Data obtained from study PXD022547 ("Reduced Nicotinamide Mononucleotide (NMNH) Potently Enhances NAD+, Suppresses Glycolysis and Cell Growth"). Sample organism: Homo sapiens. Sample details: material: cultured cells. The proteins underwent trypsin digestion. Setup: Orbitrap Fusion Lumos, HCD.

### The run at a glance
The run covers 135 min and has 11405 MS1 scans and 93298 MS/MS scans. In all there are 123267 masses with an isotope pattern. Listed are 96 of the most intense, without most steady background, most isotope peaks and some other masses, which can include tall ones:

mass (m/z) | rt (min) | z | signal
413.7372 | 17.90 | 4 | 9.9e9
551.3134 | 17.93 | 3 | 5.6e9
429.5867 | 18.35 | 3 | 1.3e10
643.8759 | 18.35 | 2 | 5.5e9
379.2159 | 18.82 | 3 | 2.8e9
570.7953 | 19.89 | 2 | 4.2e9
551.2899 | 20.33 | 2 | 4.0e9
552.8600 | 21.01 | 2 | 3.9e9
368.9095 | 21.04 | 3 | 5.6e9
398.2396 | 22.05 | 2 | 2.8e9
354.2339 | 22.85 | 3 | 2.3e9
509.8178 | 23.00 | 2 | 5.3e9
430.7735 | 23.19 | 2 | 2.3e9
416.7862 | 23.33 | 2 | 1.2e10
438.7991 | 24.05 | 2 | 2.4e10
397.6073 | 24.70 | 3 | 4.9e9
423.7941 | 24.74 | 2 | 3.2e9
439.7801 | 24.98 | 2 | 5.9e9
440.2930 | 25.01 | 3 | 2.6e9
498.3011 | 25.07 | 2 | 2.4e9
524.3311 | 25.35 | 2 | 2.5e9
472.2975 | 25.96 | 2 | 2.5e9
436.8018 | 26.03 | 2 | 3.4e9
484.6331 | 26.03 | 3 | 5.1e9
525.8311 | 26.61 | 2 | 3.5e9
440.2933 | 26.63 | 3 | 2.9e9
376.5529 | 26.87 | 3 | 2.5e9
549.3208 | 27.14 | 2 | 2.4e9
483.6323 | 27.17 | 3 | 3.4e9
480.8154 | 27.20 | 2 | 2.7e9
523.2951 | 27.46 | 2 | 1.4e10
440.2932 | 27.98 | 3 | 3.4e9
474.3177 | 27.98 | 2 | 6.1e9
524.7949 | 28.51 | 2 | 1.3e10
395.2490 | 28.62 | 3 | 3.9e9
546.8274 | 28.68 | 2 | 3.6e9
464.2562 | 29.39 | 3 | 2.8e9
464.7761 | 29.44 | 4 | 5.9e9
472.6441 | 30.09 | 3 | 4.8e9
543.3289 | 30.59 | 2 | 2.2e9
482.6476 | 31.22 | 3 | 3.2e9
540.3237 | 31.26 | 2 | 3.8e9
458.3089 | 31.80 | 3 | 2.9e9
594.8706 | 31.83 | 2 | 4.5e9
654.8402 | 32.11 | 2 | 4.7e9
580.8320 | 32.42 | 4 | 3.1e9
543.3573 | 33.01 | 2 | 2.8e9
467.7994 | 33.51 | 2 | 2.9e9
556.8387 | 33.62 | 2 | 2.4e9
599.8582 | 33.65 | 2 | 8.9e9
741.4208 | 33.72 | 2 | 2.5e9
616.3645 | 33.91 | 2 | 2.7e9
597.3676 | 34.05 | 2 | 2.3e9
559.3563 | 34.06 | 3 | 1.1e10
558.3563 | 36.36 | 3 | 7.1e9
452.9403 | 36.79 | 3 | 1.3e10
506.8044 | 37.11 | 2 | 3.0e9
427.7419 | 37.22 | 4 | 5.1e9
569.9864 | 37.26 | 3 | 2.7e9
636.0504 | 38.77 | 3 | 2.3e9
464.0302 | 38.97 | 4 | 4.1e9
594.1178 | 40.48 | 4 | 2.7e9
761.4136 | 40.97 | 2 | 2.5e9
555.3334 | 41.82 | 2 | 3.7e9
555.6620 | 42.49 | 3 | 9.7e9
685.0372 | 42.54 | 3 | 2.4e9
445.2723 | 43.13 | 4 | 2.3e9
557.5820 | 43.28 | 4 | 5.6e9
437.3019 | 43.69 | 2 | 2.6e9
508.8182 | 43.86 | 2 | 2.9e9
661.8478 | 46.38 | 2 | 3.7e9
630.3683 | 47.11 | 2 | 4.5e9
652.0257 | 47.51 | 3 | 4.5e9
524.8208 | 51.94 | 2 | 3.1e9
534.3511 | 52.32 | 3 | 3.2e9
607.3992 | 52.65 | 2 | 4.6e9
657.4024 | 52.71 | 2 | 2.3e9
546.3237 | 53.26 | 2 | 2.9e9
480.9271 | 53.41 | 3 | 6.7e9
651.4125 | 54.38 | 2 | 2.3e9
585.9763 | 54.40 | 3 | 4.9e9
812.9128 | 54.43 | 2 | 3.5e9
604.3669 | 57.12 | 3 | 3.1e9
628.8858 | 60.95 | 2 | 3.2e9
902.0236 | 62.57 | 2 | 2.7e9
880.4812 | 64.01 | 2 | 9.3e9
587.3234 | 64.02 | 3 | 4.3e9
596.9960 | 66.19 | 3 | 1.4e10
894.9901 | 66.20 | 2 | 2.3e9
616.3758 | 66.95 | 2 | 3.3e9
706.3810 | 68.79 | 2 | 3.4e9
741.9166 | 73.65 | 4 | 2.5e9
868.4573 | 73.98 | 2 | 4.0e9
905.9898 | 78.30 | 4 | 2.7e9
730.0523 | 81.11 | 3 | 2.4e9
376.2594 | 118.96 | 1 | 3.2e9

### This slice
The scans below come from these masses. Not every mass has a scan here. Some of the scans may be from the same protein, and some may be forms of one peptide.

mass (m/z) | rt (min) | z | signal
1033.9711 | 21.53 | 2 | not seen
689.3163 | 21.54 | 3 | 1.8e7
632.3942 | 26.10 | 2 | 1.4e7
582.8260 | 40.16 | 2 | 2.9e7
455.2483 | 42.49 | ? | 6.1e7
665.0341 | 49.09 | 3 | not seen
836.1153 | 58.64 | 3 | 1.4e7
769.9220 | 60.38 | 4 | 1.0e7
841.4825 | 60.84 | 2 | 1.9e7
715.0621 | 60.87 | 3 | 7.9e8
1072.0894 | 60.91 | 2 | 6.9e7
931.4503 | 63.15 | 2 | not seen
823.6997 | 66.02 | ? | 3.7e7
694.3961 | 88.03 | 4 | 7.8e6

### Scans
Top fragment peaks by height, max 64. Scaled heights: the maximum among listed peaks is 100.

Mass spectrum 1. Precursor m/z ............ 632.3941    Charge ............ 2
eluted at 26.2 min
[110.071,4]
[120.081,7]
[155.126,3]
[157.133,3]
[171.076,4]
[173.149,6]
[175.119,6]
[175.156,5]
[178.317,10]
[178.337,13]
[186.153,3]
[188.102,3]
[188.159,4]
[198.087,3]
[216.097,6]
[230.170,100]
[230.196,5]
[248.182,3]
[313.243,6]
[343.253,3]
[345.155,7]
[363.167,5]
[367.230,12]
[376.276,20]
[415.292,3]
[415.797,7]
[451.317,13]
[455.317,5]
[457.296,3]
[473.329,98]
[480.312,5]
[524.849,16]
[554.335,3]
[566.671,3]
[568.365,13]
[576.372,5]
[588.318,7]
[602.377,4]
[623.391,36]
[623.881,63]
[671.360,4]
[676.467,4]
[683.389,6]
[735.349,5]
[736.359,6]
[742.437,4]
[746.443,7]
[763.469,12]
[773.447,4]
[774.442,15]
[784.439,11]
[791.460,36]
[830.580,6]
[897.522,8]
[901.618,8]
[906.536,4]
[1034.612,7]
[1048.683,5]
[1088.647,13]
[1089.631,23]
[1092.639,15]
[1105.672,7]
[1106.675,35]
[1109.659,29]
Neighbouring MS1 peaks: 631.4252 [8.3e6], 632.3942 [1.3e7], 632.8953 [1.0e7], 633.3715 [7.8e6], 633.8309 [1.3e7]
Peak labels: y1 +K[+229.1629] = 376.276 | y2 +P = 473.329 | y3 +K[+229.1629] = 830.580 | y4 +A = 901.618 | y4^2+ = 451.317 | y5 +F = 1048.683 | y5^2+ = 524.849 | y6^2+ +S = 568.365 | b2 +QS = 216.097 | b3 +F = 363.167 | b5 +AK[+229.1629] = 791.460 | y2-H2O = 455.317 | b2-H2O = 198.087 | b3-H2O = 345.155 | b5-H2O = 773.447 | b5-NH3 = 774.442 | a2 = 188.102 | a5 = 763.469 | precursor-H2O^2+ = 623.391 | precursor-NH3^2+ = 623.881 | internal FAK[+229.1629] = 576.372 | immonium F = 120.081 | whole tag = 230.170
Match: QSFAK[+229.1629]PK[+229.1629]
Conf.: near certain
Protein: Twinfilin-1 (TWF1, Q12792)

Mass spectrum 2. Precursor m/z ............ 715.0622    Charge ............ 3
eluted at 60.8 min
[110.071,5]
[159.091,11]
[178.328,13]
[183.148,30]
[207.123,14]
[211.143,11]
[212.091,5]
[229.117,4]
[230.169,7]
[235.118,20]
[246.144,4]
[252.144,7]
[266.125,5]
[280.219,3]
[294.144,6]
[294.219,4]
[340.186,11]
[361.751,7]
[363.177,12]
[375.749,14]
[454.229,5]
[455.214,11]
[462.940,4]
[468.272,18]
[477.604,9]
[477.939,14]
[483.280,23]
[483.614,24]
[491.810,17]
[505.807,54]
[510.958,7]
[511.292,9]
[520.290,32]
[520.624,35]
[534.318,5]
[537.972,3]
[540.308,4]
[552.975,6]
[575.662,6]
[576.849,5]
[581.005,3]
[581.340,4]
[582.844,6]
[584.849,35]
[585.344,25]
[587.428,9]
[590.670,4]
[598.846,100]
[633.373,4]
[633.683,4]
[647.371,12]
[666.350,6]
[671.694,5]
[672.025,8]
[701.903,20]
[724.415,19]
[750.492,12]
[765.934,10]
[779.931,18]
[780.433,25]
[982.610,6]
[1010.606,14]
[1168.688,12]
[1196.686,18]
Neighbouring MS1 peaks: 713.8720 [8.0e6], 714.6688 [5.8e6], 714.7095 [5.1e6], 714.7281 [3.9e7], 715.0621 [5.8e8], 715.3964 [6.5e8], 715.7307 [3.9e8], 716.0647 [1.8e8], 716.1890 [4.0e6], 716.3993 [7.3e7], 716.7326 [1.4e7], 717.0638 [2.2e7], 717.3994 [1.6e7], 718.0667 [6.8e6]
Peak labels: y2 +NL = 246.144 | b1 +[+229.1629]-K[+229.1629] = 587.428 | b1^2+ = 294.219 | b2 +Y = 750.492 | b2^2+ = 375.749 | b4 +PY = 1010.606 | b4^2+ = 505.807 | b5 +W = 1196.686 | b5^2+ = 598.846 | b6^2+ +P = 647.371 | b8^2+ +HQ = 779.931 | y2-NH3 = 229.117 | a4 = 982.610 | a5 = 1168.688 | internal PIE = 340.186 | internal PHQ = 363.177 | internal PIEN = 454.229 | immonium H = 110.071 | immonium W = 159.091 | whole tag = 230.169 | b8^2+ isotope = 780.433
Match: [+229.1629]-K[+229.1629]YPYWPHQPIENL
Conf.: very likely
Protein: ATP synthase peripheral stalk subunit d, mitochondrial (ATP5PD, O75947)

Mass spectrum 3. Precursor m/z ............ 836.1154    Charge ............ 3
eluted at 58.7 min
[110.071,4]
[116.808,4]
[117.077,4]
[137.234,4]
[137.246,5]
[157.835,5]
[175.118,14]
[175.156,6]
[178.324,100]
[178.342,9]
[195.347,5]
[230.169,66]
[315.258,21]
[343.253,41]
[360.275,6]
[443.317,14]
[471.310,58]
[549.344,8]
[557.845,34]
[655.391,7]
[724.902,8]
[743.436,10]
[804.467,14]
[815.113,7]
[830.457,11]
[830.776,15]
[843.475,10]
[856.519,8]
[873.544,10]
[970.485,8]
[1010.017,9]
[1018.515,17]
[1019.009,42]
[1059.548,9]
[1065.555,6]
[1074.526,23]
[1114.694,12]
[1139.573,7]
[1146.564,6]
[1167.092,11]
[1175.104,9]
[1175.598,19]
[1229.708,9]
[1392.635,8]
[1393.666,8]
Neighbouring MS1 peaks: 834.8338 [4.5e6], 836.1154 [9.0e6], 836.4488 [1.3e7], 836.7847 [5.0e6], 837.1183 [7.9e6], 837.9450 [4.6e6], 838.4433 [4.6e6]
Peak labels: y1 +R = 175.118 | y5 = 873.544 | y7 +QL = 1114.694 | y7^2+ = 557.845 | y8 +D = 1229.708 | y16^2+ = 1018.515 | b1 +[+229.1629]-L = 343.253 | b2 +Q = 471.310 | b4 +PS = 655.391 | b6 +ST = 843.475 | b8 +SE = 1059.548 | b9 +S = 1146.564 | b11 +MD = 1392.635 | y4-NH3 = 743.436 | y5-NH3 = 856.519 | y16-NH3^2+ = 1010.017 | a1 = 315.258 | a2 = 443.317 | whole tag = 230.169
Match: [+229.1629]-LQPSSTSESMDQLLNK[+229.1629]NR
Conf.: near certain
Protein: Ataxin-2 (ATXN2, Q99700)

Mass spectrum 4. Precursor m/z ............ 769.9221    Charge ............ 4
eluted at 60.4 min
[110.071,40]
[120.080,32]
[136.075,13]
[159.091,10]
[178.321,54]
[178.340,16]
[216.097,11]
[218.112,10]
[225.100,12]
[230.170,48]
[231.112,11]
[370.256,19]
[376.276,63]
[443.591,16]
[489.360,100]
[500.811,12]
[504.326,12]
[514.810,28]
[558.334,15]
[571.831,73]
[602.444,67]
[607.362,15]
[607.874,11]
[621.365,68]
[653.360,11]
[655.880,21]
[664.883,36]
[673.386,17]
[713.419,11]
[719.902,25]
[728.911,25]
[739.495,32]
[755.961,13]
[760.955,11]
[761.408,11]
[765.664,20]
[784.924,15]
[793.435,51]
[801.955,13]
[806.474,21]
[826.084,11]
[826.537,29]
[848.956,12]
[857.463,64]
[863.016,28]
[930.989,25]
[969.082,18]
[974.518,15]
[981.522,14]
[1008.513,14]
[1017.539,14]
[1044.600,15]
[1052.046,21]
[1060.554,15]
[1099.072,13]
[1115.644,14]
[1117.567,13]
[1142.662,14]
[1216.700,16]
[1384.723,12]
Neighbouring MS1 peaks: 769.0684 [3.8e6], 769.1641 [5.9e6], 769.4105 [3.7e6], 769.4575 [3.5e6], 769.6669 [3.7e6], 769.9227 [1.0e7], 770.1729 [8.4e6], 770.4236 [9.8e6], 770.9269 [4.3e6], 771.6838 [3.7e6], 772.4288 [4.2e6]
Peak labels: y1 +K[+229.1629] = 376.276 | y2 +L = 489.360 | y3 +L = 602.444 | y4 +H = 739.495 | y4^2+ = 370.256 | y5 +S = 826.537 | y7 +SM = 1044.600 | y8 +A = 1115.644 | y9 +T = 1216.700 | b6^2+ = 514.810 | b7 +N = 1142.662 | b7^2+ = 571.831 | b8^2+ +V = 621.365 | b9^2+ +S = 664.883 | b10^2+ +Q = 728.911 | b11^2+ +E = 793.435 | b12^2+ +Q = 857.463 | b13^2+ +F = 930.989 | b14^2+ +T = 981.522 | b16^2+ +AS = 1060.554 | y10-H2O^2+ = 673.386 | b9-H2O^2+ = 655.880 | b10-H2O^2+ = 719.902 | b11-NH3^2+ = 784.924 | b12-NH3^2+ = 848.956 | b16-NH3^2+ = 1052.046 | b17-NH3^2+ = 1117.567 | precursor-NH3^4+ = 765.664 | internal SQ = 216.097 | internal SH = 225.100 | immonium H = 110.071 | immonium F = 120.080 | whole tag = 230.170
Match: [+229.1629]-AK[+229.1629]GPSENVSQEQFTASMSHLLK[+229.1629]
Conf.: near certain
Protein: MTOR-associated protein MEAK7 (MEAK7, Q6P9B6)

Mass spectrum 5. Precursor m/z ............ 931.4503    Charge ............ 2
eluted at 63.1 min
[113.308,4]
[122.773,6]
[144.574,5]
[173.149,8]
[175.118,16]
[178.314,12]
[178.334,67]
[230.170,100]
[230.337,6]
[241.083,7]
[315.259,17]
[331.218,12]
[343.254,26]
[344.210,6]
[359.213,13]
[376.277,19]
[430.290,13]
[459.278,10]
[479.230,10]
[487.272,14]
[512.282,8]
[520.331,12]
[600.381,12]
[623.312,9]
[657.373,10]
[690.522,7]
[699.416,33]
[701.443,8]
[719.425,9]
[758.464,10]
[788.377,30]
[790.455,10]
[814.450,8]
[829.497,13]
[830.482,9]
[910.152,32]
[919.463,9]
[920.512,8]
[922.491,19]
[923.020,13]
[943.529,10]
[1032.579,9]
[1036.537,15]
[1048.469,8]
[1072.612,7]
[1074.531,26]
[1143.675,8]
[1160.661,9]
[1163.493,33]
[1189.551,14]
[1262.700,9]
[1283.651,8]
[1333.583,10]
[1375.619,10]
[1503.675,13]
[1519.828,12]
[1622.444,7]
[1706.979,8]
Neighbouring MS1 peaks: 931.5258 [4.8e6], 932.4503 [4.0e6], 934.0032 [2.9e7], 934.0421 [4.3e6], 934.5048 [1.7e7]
Peak labels: y1 +R = 175.118 | y7 = 699.416 | y8 +D = 814.450 | y10 +ME = 1074.531 | y11 +D = 1189.551 | y12 +W = 1375.619 | y14 +GA = 1503.675 | b1 +[+229.1629]-E = 359.213 | b3 +GA = 487.272 | b5 +WD = 788.377 | b7 +ME = 1048.469 | b8 +D = 1163.493 | b10 +VA = 1333.583 | y5-NH3 = 512.282 | a1 = 331.218 | a3 = 459.278 | whole tag = 230.170
Match: [+229.1629]-EGAWDMEDVAPTGVR
Conf.: near certain
Protein: PHD and RING finger domain-containing protein 1 (PHRF1, Q9P1Y6)
Probably co-isolated: [+229.1629]-ISVATGALEAAQGSK[+229.1629], charge 2, m/z 931.04; its peaks: y1 = 376.277 | y3 = 520.331 | b5 = 701.443 | y5 = 719.425 | b6 = 758.464 | b7 = 829.497

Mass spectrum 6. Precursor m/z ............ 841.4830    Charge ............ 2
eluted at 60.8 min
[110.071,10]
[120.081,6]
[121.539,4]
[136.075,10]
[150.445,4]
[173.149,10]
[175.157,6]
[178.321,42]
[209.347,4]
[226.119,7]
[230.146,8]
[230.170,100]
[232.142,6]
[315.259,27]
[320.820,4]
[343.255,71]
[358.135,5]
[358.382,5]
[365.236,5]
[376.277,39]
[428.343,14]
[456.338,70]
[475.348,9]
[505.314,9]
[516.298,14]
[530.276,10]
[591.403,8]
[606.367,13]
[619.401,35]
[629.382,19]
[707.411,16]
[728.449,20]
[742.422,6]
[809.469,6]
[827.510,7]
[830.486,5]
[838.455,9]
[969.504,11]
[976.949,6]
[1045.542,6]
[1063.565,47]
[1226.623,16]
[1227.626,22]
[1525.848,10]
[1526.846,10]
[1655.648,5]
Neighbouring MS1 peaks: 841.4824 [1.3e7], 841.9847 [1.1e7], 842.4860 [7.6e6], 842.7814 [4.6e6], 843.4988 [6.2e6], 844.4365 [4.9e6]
Peak labels: y1 +K[+229.1629] = 376.277 | y7 = 1063.565 | y8 +Y = 1226.623 | b1 +[+229.1629]-L = 343.255 | b2 +L = 456.338 | b3 +Y = 619.401 | a1 = 315.259 | a2 = 428.343 | a3 = 591.403 | immonium Y = 136.075 | whole tag = 230.170 | y8 isotope = 1227.626
Match: [+229.1629]-LLYEALVDC[+57.0215]K[+229.1629]
Conf.: long shot
Protein: Eukaryotic translation initiation factor 3 subunit M (EIF3M, Q7L2H7), if the peptide is right
Probably co-isolated: [+229.1629]-GQTLVVQFTVK[+229.1629]HEQNIDC[+57.0215]GGGYVK[+229.1629], charge 4, m/z 841.96; its peaks: y2 = 475.348 | b3 = 516.298 | b4 = 629.382 | b5 = 728.449 | y6 = 809.469 | y7 = 969.504

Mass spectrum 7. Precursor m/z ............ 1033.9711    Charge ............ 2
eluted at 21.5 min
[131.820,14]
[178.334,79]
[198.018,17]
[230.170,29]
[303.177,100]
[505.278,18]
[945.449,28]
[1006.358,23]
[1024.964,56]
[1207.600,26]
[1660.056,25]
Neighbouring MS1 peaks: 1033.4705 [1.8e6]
Peak labels: y2 +QR = 303.177 | b3 +[+229.1629]-STS = 505.278 | b7 = 945.449 | precursor-NH3^2+ = 1024.964 | whole tag = 230.170
Match: [+229.1629]-STSHTSDFNPNSGSDQR at M+1
Conf.: toss-up
Protein: Ataxin-2 (ATXN2, Q99700), if the peptide is right

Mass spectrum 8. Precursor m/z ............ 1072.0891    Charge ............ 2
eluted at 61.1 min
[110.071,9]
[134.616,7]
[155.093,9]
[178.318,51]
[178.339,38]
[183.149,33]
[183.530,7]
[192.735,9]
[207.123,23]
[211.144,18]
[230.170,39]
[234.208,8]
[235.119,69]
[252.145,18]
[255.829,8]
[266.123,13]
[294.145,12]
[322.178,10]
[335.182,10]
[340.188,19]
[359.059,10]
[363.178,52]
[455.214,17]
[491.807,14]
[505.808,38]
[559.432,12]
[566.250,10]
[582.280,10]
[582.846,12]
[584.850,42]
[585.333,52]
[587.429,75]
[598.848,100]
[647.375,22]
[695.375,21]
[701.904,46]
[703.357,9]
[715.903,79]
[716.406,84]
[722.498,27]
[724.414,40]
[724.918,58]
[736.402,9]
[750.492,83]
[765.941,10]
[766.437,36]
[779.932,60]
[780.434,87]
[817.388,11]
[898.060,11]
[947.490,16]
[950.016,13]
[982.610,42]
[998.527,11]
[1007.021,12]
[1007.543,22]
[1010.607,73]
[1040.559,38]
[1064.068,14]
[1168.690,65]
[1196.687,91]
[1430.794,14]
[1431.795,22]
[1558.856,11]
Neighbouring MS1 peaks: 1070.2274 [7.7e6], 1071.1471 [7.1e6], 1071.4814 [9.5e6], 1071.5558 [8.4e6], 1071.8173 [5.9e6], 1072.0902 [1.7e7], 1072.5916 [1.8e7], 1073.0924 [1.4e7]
Same neutral mass as scan 2, in a different charge state and at about the same time. The peaks in common include that scan's b1, b2, b4, b5, b6^2+ and b8^2+.
Peak labels: y8 = 947.490 | b1 +[+229.1629]-K[+229.1629] = 587.429 | b2 +Y = 750.492 | b4 +PY = 1010.607 | b5 +W = 1196.687 | b6^2+ +P = 647.375 | b7 +H = 1430.794 | b7^2+ = 715.903 | b8 +Q = 1558.856 | b8^2+ = 779.932 | y6-H2O = 695.375 | a1 = 559.432 | a2 = 722.498 | a4 = 982.610 | a5 = 1168.690 | internal PIE-H2O = 322.178 | internal PIE = 340.188 | internal PHQ = 363.178 | immonium H = 110.071 | whole tag = 230.170 | b7^2+ isotope = 716.406 | b8^2+ isotope = 780.434 | b7 isotope = 1431.795
Match: [+229.1629]-K[+229.1629]YPYWPHQPIENL
Conf.: near certain
Protein: ATP synthase peripheral stalk subunit d, mitochondrial (ATP5PD, O75947)

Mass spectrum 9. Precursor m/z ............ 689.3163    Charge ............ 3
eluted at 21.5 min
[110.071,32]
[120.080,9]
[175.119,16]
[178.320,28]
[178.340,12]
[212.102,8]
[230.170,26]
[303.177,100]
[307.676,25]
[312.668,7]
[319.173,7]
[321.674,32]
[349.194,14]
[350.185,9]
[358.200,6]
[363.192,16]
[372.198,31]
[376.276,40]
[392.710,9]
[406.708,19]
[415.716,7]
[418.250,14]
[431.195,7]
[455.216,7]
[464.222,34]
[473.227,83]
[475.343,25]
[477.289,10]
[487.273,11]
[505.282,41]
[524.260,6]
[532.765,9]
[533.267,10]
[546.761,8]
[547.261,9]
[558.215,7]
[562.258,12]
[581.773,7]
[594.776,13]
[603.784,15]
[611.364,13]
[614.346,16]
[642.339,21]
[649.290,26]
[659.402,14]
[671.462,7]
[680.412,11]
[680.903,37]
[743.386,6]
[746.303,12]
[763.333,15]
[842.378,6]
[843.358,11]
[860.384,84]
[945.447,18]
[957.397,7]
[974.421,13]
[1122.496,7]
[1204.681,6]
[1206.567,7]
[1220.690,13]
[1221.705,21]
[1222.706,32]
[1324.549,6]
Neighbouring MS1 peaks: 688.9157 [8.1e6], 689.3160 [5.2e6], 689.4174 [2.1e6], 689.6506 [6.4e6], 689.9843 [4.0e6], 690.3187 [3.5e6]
Peak labels: y1 +R = 175.119 | y2 +Q = 303.177 | y5 +GSD = 562.258 | y6 +S = 649.290 | y7 +N = 763.333 | y8 +P = 860.384 | y9 +N = 974.421 | b2 +[+229.1629]-ST = 418.250 | b3 +S = 505.282 | b4 +H = 642.339 | b4^2+ = 321.674 | b5 +T = 743.386 | b5^2+ = 372.198 | b6^2+ +S = 415.716 | b7 +D = 945.447 | b7^2+ = 473.227 | b8^2+ +F = 546.761 | b9 +N = 1206.567 | b9^2+ = 603.784 | y7-NH3 = 746.303 | y8-H2O = 842.378 | y8-NH3 = 843.358 | y9-NH3 = 957.397 | b3-H2O = 487.273 | b4-H2O^2+ = 312.668 | b5-H2O^2+ = 363.192 | b6-H2O^2+ = 406.708 | b7-H2O^2+ = 464.222 | b9-H2O^2+ = 594.776 | a3 = 477.289 | a4 = 614.346 | internal NP = 212.102 | internal PNSGSD = 558.215 | immonium H = 110.071 | immonium F = 120.080 | whole tag = 230.170 | b8^2+ isotope = 547.261
Match: [+229.1629]-STSHTSDFNPNSGSDQR
Conf.: near certain
Protein: Ataxin-2 (ATXN2, Q99700)

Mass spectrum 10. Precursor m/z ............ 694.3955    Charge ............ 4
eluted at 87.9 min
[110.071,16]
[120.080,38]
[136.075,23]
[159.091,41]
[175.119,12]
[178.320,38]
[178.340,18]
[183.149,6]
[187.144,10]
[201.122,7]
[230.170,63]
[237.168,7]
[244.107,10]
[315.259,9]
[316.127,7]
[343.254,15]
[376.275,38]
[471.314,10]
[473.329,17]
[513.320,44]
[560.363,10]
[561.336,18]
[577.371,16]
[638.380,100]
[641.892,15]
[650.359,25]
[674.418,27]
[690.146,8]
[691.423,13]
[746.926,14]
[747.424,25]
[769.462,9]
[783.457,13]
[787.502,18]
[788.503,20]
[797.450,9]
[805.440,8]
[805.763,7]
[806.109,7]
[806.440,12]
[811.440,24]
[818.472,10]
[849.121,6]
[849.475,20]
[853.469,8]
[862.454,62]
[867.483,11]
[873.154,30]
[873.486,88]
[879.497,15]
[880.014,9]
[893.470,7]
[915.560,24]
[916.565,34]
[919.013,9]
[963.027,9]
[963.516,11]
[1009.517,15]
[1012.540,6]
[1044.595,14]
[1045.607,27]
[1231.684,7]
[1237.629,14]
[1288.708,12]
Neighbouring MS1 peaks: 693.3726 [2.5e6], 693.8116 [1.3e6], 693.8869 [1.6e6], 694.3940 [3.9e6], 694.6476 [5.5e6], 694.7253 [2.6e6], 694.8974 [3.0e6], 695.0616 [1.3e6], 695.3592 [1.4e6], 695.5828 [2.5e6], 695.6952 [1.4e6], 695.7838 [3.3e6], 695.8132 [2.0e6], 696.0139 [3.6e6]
Peak labels: y1 +K[+229.1629] = 376.275 | y6^2+ = 577.371 | y7^2+ +E = 641.892 | y8^2+ +V = 691.423 | y9^3+ +R = 513.320 | y12^3+ +FID = 638.380 | b1 +[+229.1629]-L = 343.254 | b2 +Q = 471.314 | b4 +FE = 747.424 | b5 +D = 862.454 | b6 +F = 1009.517 | b8 +ID = 1237.629 | y10-NH3^2+ = 818.472 | a1 = 315.259 | precursor-NH3^4+ = 690.146 | immonium F = 120.080 | immonium Y = 136.075 | whole tag = 230.170
Match: [+229.1629]-LQFEDFIDRVEYLGSK[+229.1629]K[+229.1629]
Conf.: near certain
Protein: TIMELESS-interacting protein (TIPIN, Q9BVW5)

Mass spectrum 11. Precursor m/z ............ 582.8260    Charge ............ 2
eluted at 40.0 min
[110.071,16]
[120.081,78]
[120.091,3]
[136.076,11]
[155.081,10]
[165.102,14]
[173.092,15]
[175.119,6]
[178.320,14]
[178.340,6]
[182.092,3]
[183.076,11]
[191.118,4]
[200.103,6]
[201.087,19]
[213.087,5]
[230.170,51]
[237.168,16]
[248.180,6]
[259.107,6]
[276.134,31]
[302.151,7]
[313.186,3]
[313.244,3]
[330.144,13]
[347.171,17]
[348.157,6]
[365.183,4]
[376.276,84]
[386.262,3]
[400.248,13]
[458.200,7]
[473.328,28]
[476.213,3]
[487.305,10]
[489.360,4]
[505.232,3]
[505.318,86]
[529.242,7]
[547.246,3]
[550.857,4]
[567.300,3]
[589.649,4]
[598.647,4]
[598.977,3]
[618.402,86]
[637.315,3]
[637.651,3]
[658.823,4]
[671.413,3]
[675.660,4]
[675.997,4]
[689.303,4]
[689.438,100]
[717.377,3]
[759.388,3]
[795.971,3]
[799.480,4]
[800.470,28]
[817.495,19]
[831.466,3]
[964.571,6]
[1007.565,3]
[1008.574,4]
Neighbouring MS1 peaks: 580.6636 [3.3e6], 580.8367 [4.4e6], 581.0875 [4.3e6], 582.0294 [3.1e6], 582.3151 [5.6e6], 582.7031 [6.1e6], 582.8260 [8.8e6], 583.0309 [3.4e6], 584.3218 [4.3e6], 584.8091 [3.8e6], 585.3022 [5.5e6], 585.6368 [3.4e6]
Peak labels: y1 +K[+229.1629] = 376.276 | y2 +E = 505.318 | y3 +L = 618.402 | y4 +A = 689.438 | y5 +Q = 817.495 | y6 +F = 964.571 | b2 +EA = 201.087 | b3 +F = 348.157 | b4 +Q = 476.213 | b5 +A = 547.246 | y2-H2O = 487.305 | y5-H2O = 799.480 | y5-NH3 = 800.470 | y5-H2O^2+ = 400.248 | b2-H2O = 183.076 | b3-H2O = 330.144 | b4-H2O = 458.200 | b5-H2O = 529.242 | a2 = 173.092 | internal QA = 200.103 | internal FQ = 276.134 | internal QAL = 313.186 | internal AFQ = 347.171 | immonium F = 120.081 | whole tag = 230.170
Match: EAFQALEK[+229.1629]
Conf.: near certain
Protein: Twinfilin-1 (TWF1, Q12792)

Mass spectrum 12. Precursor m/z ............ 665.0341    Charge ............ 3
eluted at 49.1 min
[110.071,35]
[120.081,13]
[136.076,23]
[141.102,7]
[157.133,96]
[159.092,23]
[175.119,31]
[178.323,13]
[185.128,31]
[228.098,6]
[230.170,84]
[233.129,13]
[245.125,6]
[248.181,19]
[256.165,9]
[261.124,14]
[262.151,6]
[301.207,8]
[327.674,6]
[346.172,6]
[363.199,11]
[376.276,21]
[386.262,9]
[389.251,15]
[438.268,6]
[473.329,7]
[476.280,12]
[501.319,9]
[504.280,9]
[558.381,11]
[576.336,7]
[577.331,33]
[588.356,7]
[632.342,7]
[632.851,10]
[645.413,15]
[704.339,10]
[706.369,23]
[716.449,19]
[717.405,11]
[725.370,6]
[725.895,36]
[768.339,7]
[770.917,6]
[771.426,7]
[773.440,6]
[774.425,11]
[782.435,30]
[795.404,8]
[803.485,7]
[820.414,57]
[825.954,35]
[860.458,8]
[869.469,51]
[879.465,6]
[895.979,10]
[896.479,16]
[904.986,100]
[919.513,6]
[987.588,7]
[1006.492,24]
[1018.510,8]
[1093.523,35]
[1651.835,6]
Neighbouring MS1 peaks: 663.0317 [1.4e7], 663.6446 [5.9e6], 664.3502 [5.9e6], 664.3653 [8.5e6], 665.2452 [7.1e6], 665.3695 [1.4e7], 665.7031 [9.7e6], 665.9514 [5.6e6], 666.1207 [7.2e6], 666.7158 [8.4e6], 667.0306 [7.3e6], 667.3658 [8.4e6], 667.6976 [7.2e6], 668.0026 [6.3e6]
Peak labels: y1 +R = 175.119 | y2 +S = 262.151 | y3 +T = 363.199 | y4 +L = 476.280 | y5 +T = 577.331 | y6 +E = 706.369 | y7 +N = 820.414 | y8 +W = 1006.492 | y9 +S = 1093.523 | y10^2+ +K[+229.1629] = 725.895 | y11^2+ +L = 782.435 | y12^2+ +S = 825.954 | y13^2+ +S = 869.469 | y14^2+ +A = 904.986 | b2 +AI = 185.128 | b3 +A = 256.165 | y2-NH3 = 245.125 | y3-NH3 = 346.172 | y13-H2O^2+ = 860.458 | y14-H2O^2+ = 895.979 | y14-NH3^2+ = 896.479 | a2 = 157.133 | internal SLK[+229.1629] = 558.381 | internal SSLK[+229.1629] = 645.413 | immonium W = 159.092 | whole tag = 230.170
Match: AIASSLK[+229.1629]SWNETLTSR
Conf.: near certain
Protein: ATP synthase peripheral stalk subunit d, mitochondrial (ATP5PD, O75947)

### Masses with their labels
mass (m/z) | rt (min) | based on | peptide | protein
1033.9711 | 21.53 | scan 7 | [+229.1629]-STSHTSDFNPNSGSDQR at M+1 (uncertain) | ATXN2, if the peptide is right
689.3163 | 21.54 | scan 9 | [+229.1629]-STSHTSDFNPNSGSDQR | ATXN2
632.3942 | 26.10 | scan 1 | QSFAK[+229.1629]PK[+229.1629] | TWF1
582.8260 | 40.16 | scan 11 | EAFQALEK[+229.1629] | TWF1
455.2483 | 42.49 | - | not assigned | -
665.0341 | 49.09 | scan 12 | AIASSLK[+229.1629]SWNETLTSR | ATP5PD
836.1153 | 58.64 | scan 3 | [+229.1629]-LQPSSTSESMDQLLNK[+229.1629]NR | ATXN2
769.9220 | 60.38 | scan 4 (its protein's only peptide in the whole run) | [+229.1629]-AK[+229.1629]GPSENVSQEQFTASMSHLLK[+229.1629] | MEAK7 (rests on one peptide)
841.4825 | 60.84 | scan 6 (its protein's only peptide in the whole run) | [+229.1629]-LLYEALVDC[+57.0215]K[+229.1629] (only a guess) | EIF3M, if the peptide is right (rests on one peptide)
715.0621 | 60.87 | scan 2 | [+229.1629]-K[+229.1629]YPYWPHQPIENL | ATP5PD
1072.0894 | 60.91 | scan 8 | [+229.1629]-K[+229.1629]YPYWPHQPIENL | ATP5PD
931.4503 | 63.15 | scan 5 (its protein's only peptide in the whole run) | [+229.1629]-EGAWDMEDVAPTGVR | PHRF1 (rests on one peptide)
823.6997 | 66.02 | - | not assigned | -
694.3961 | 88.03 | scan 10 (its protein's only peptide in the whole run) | [+229.1629]-LQFEDFIDRVEYLGSK[+229.1629]K[+229.1629] | TIPIN (rests on one peptide)

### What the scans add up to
- Scans 1 and 11: 2 peptides of Twinfilin-1 (TWF1, Q12792). These scans cover residues 185-192 and 321-327 of its 350 residues.
- Scans 2, 8 and 12: 2 peptides of ATP synthase peripheral stalk subunit d, mitochondrial (ATP5PD, O75947). These scans cover residues 26-41 and 149-161 of its 161 residues.
- Scans 3 and 9: 2 peptides of Ataxin-2 (ATXN2, Q99700). These scans cover residues 528-544 and 806-823 of its 1313 residues. Scan 7 may belong here too.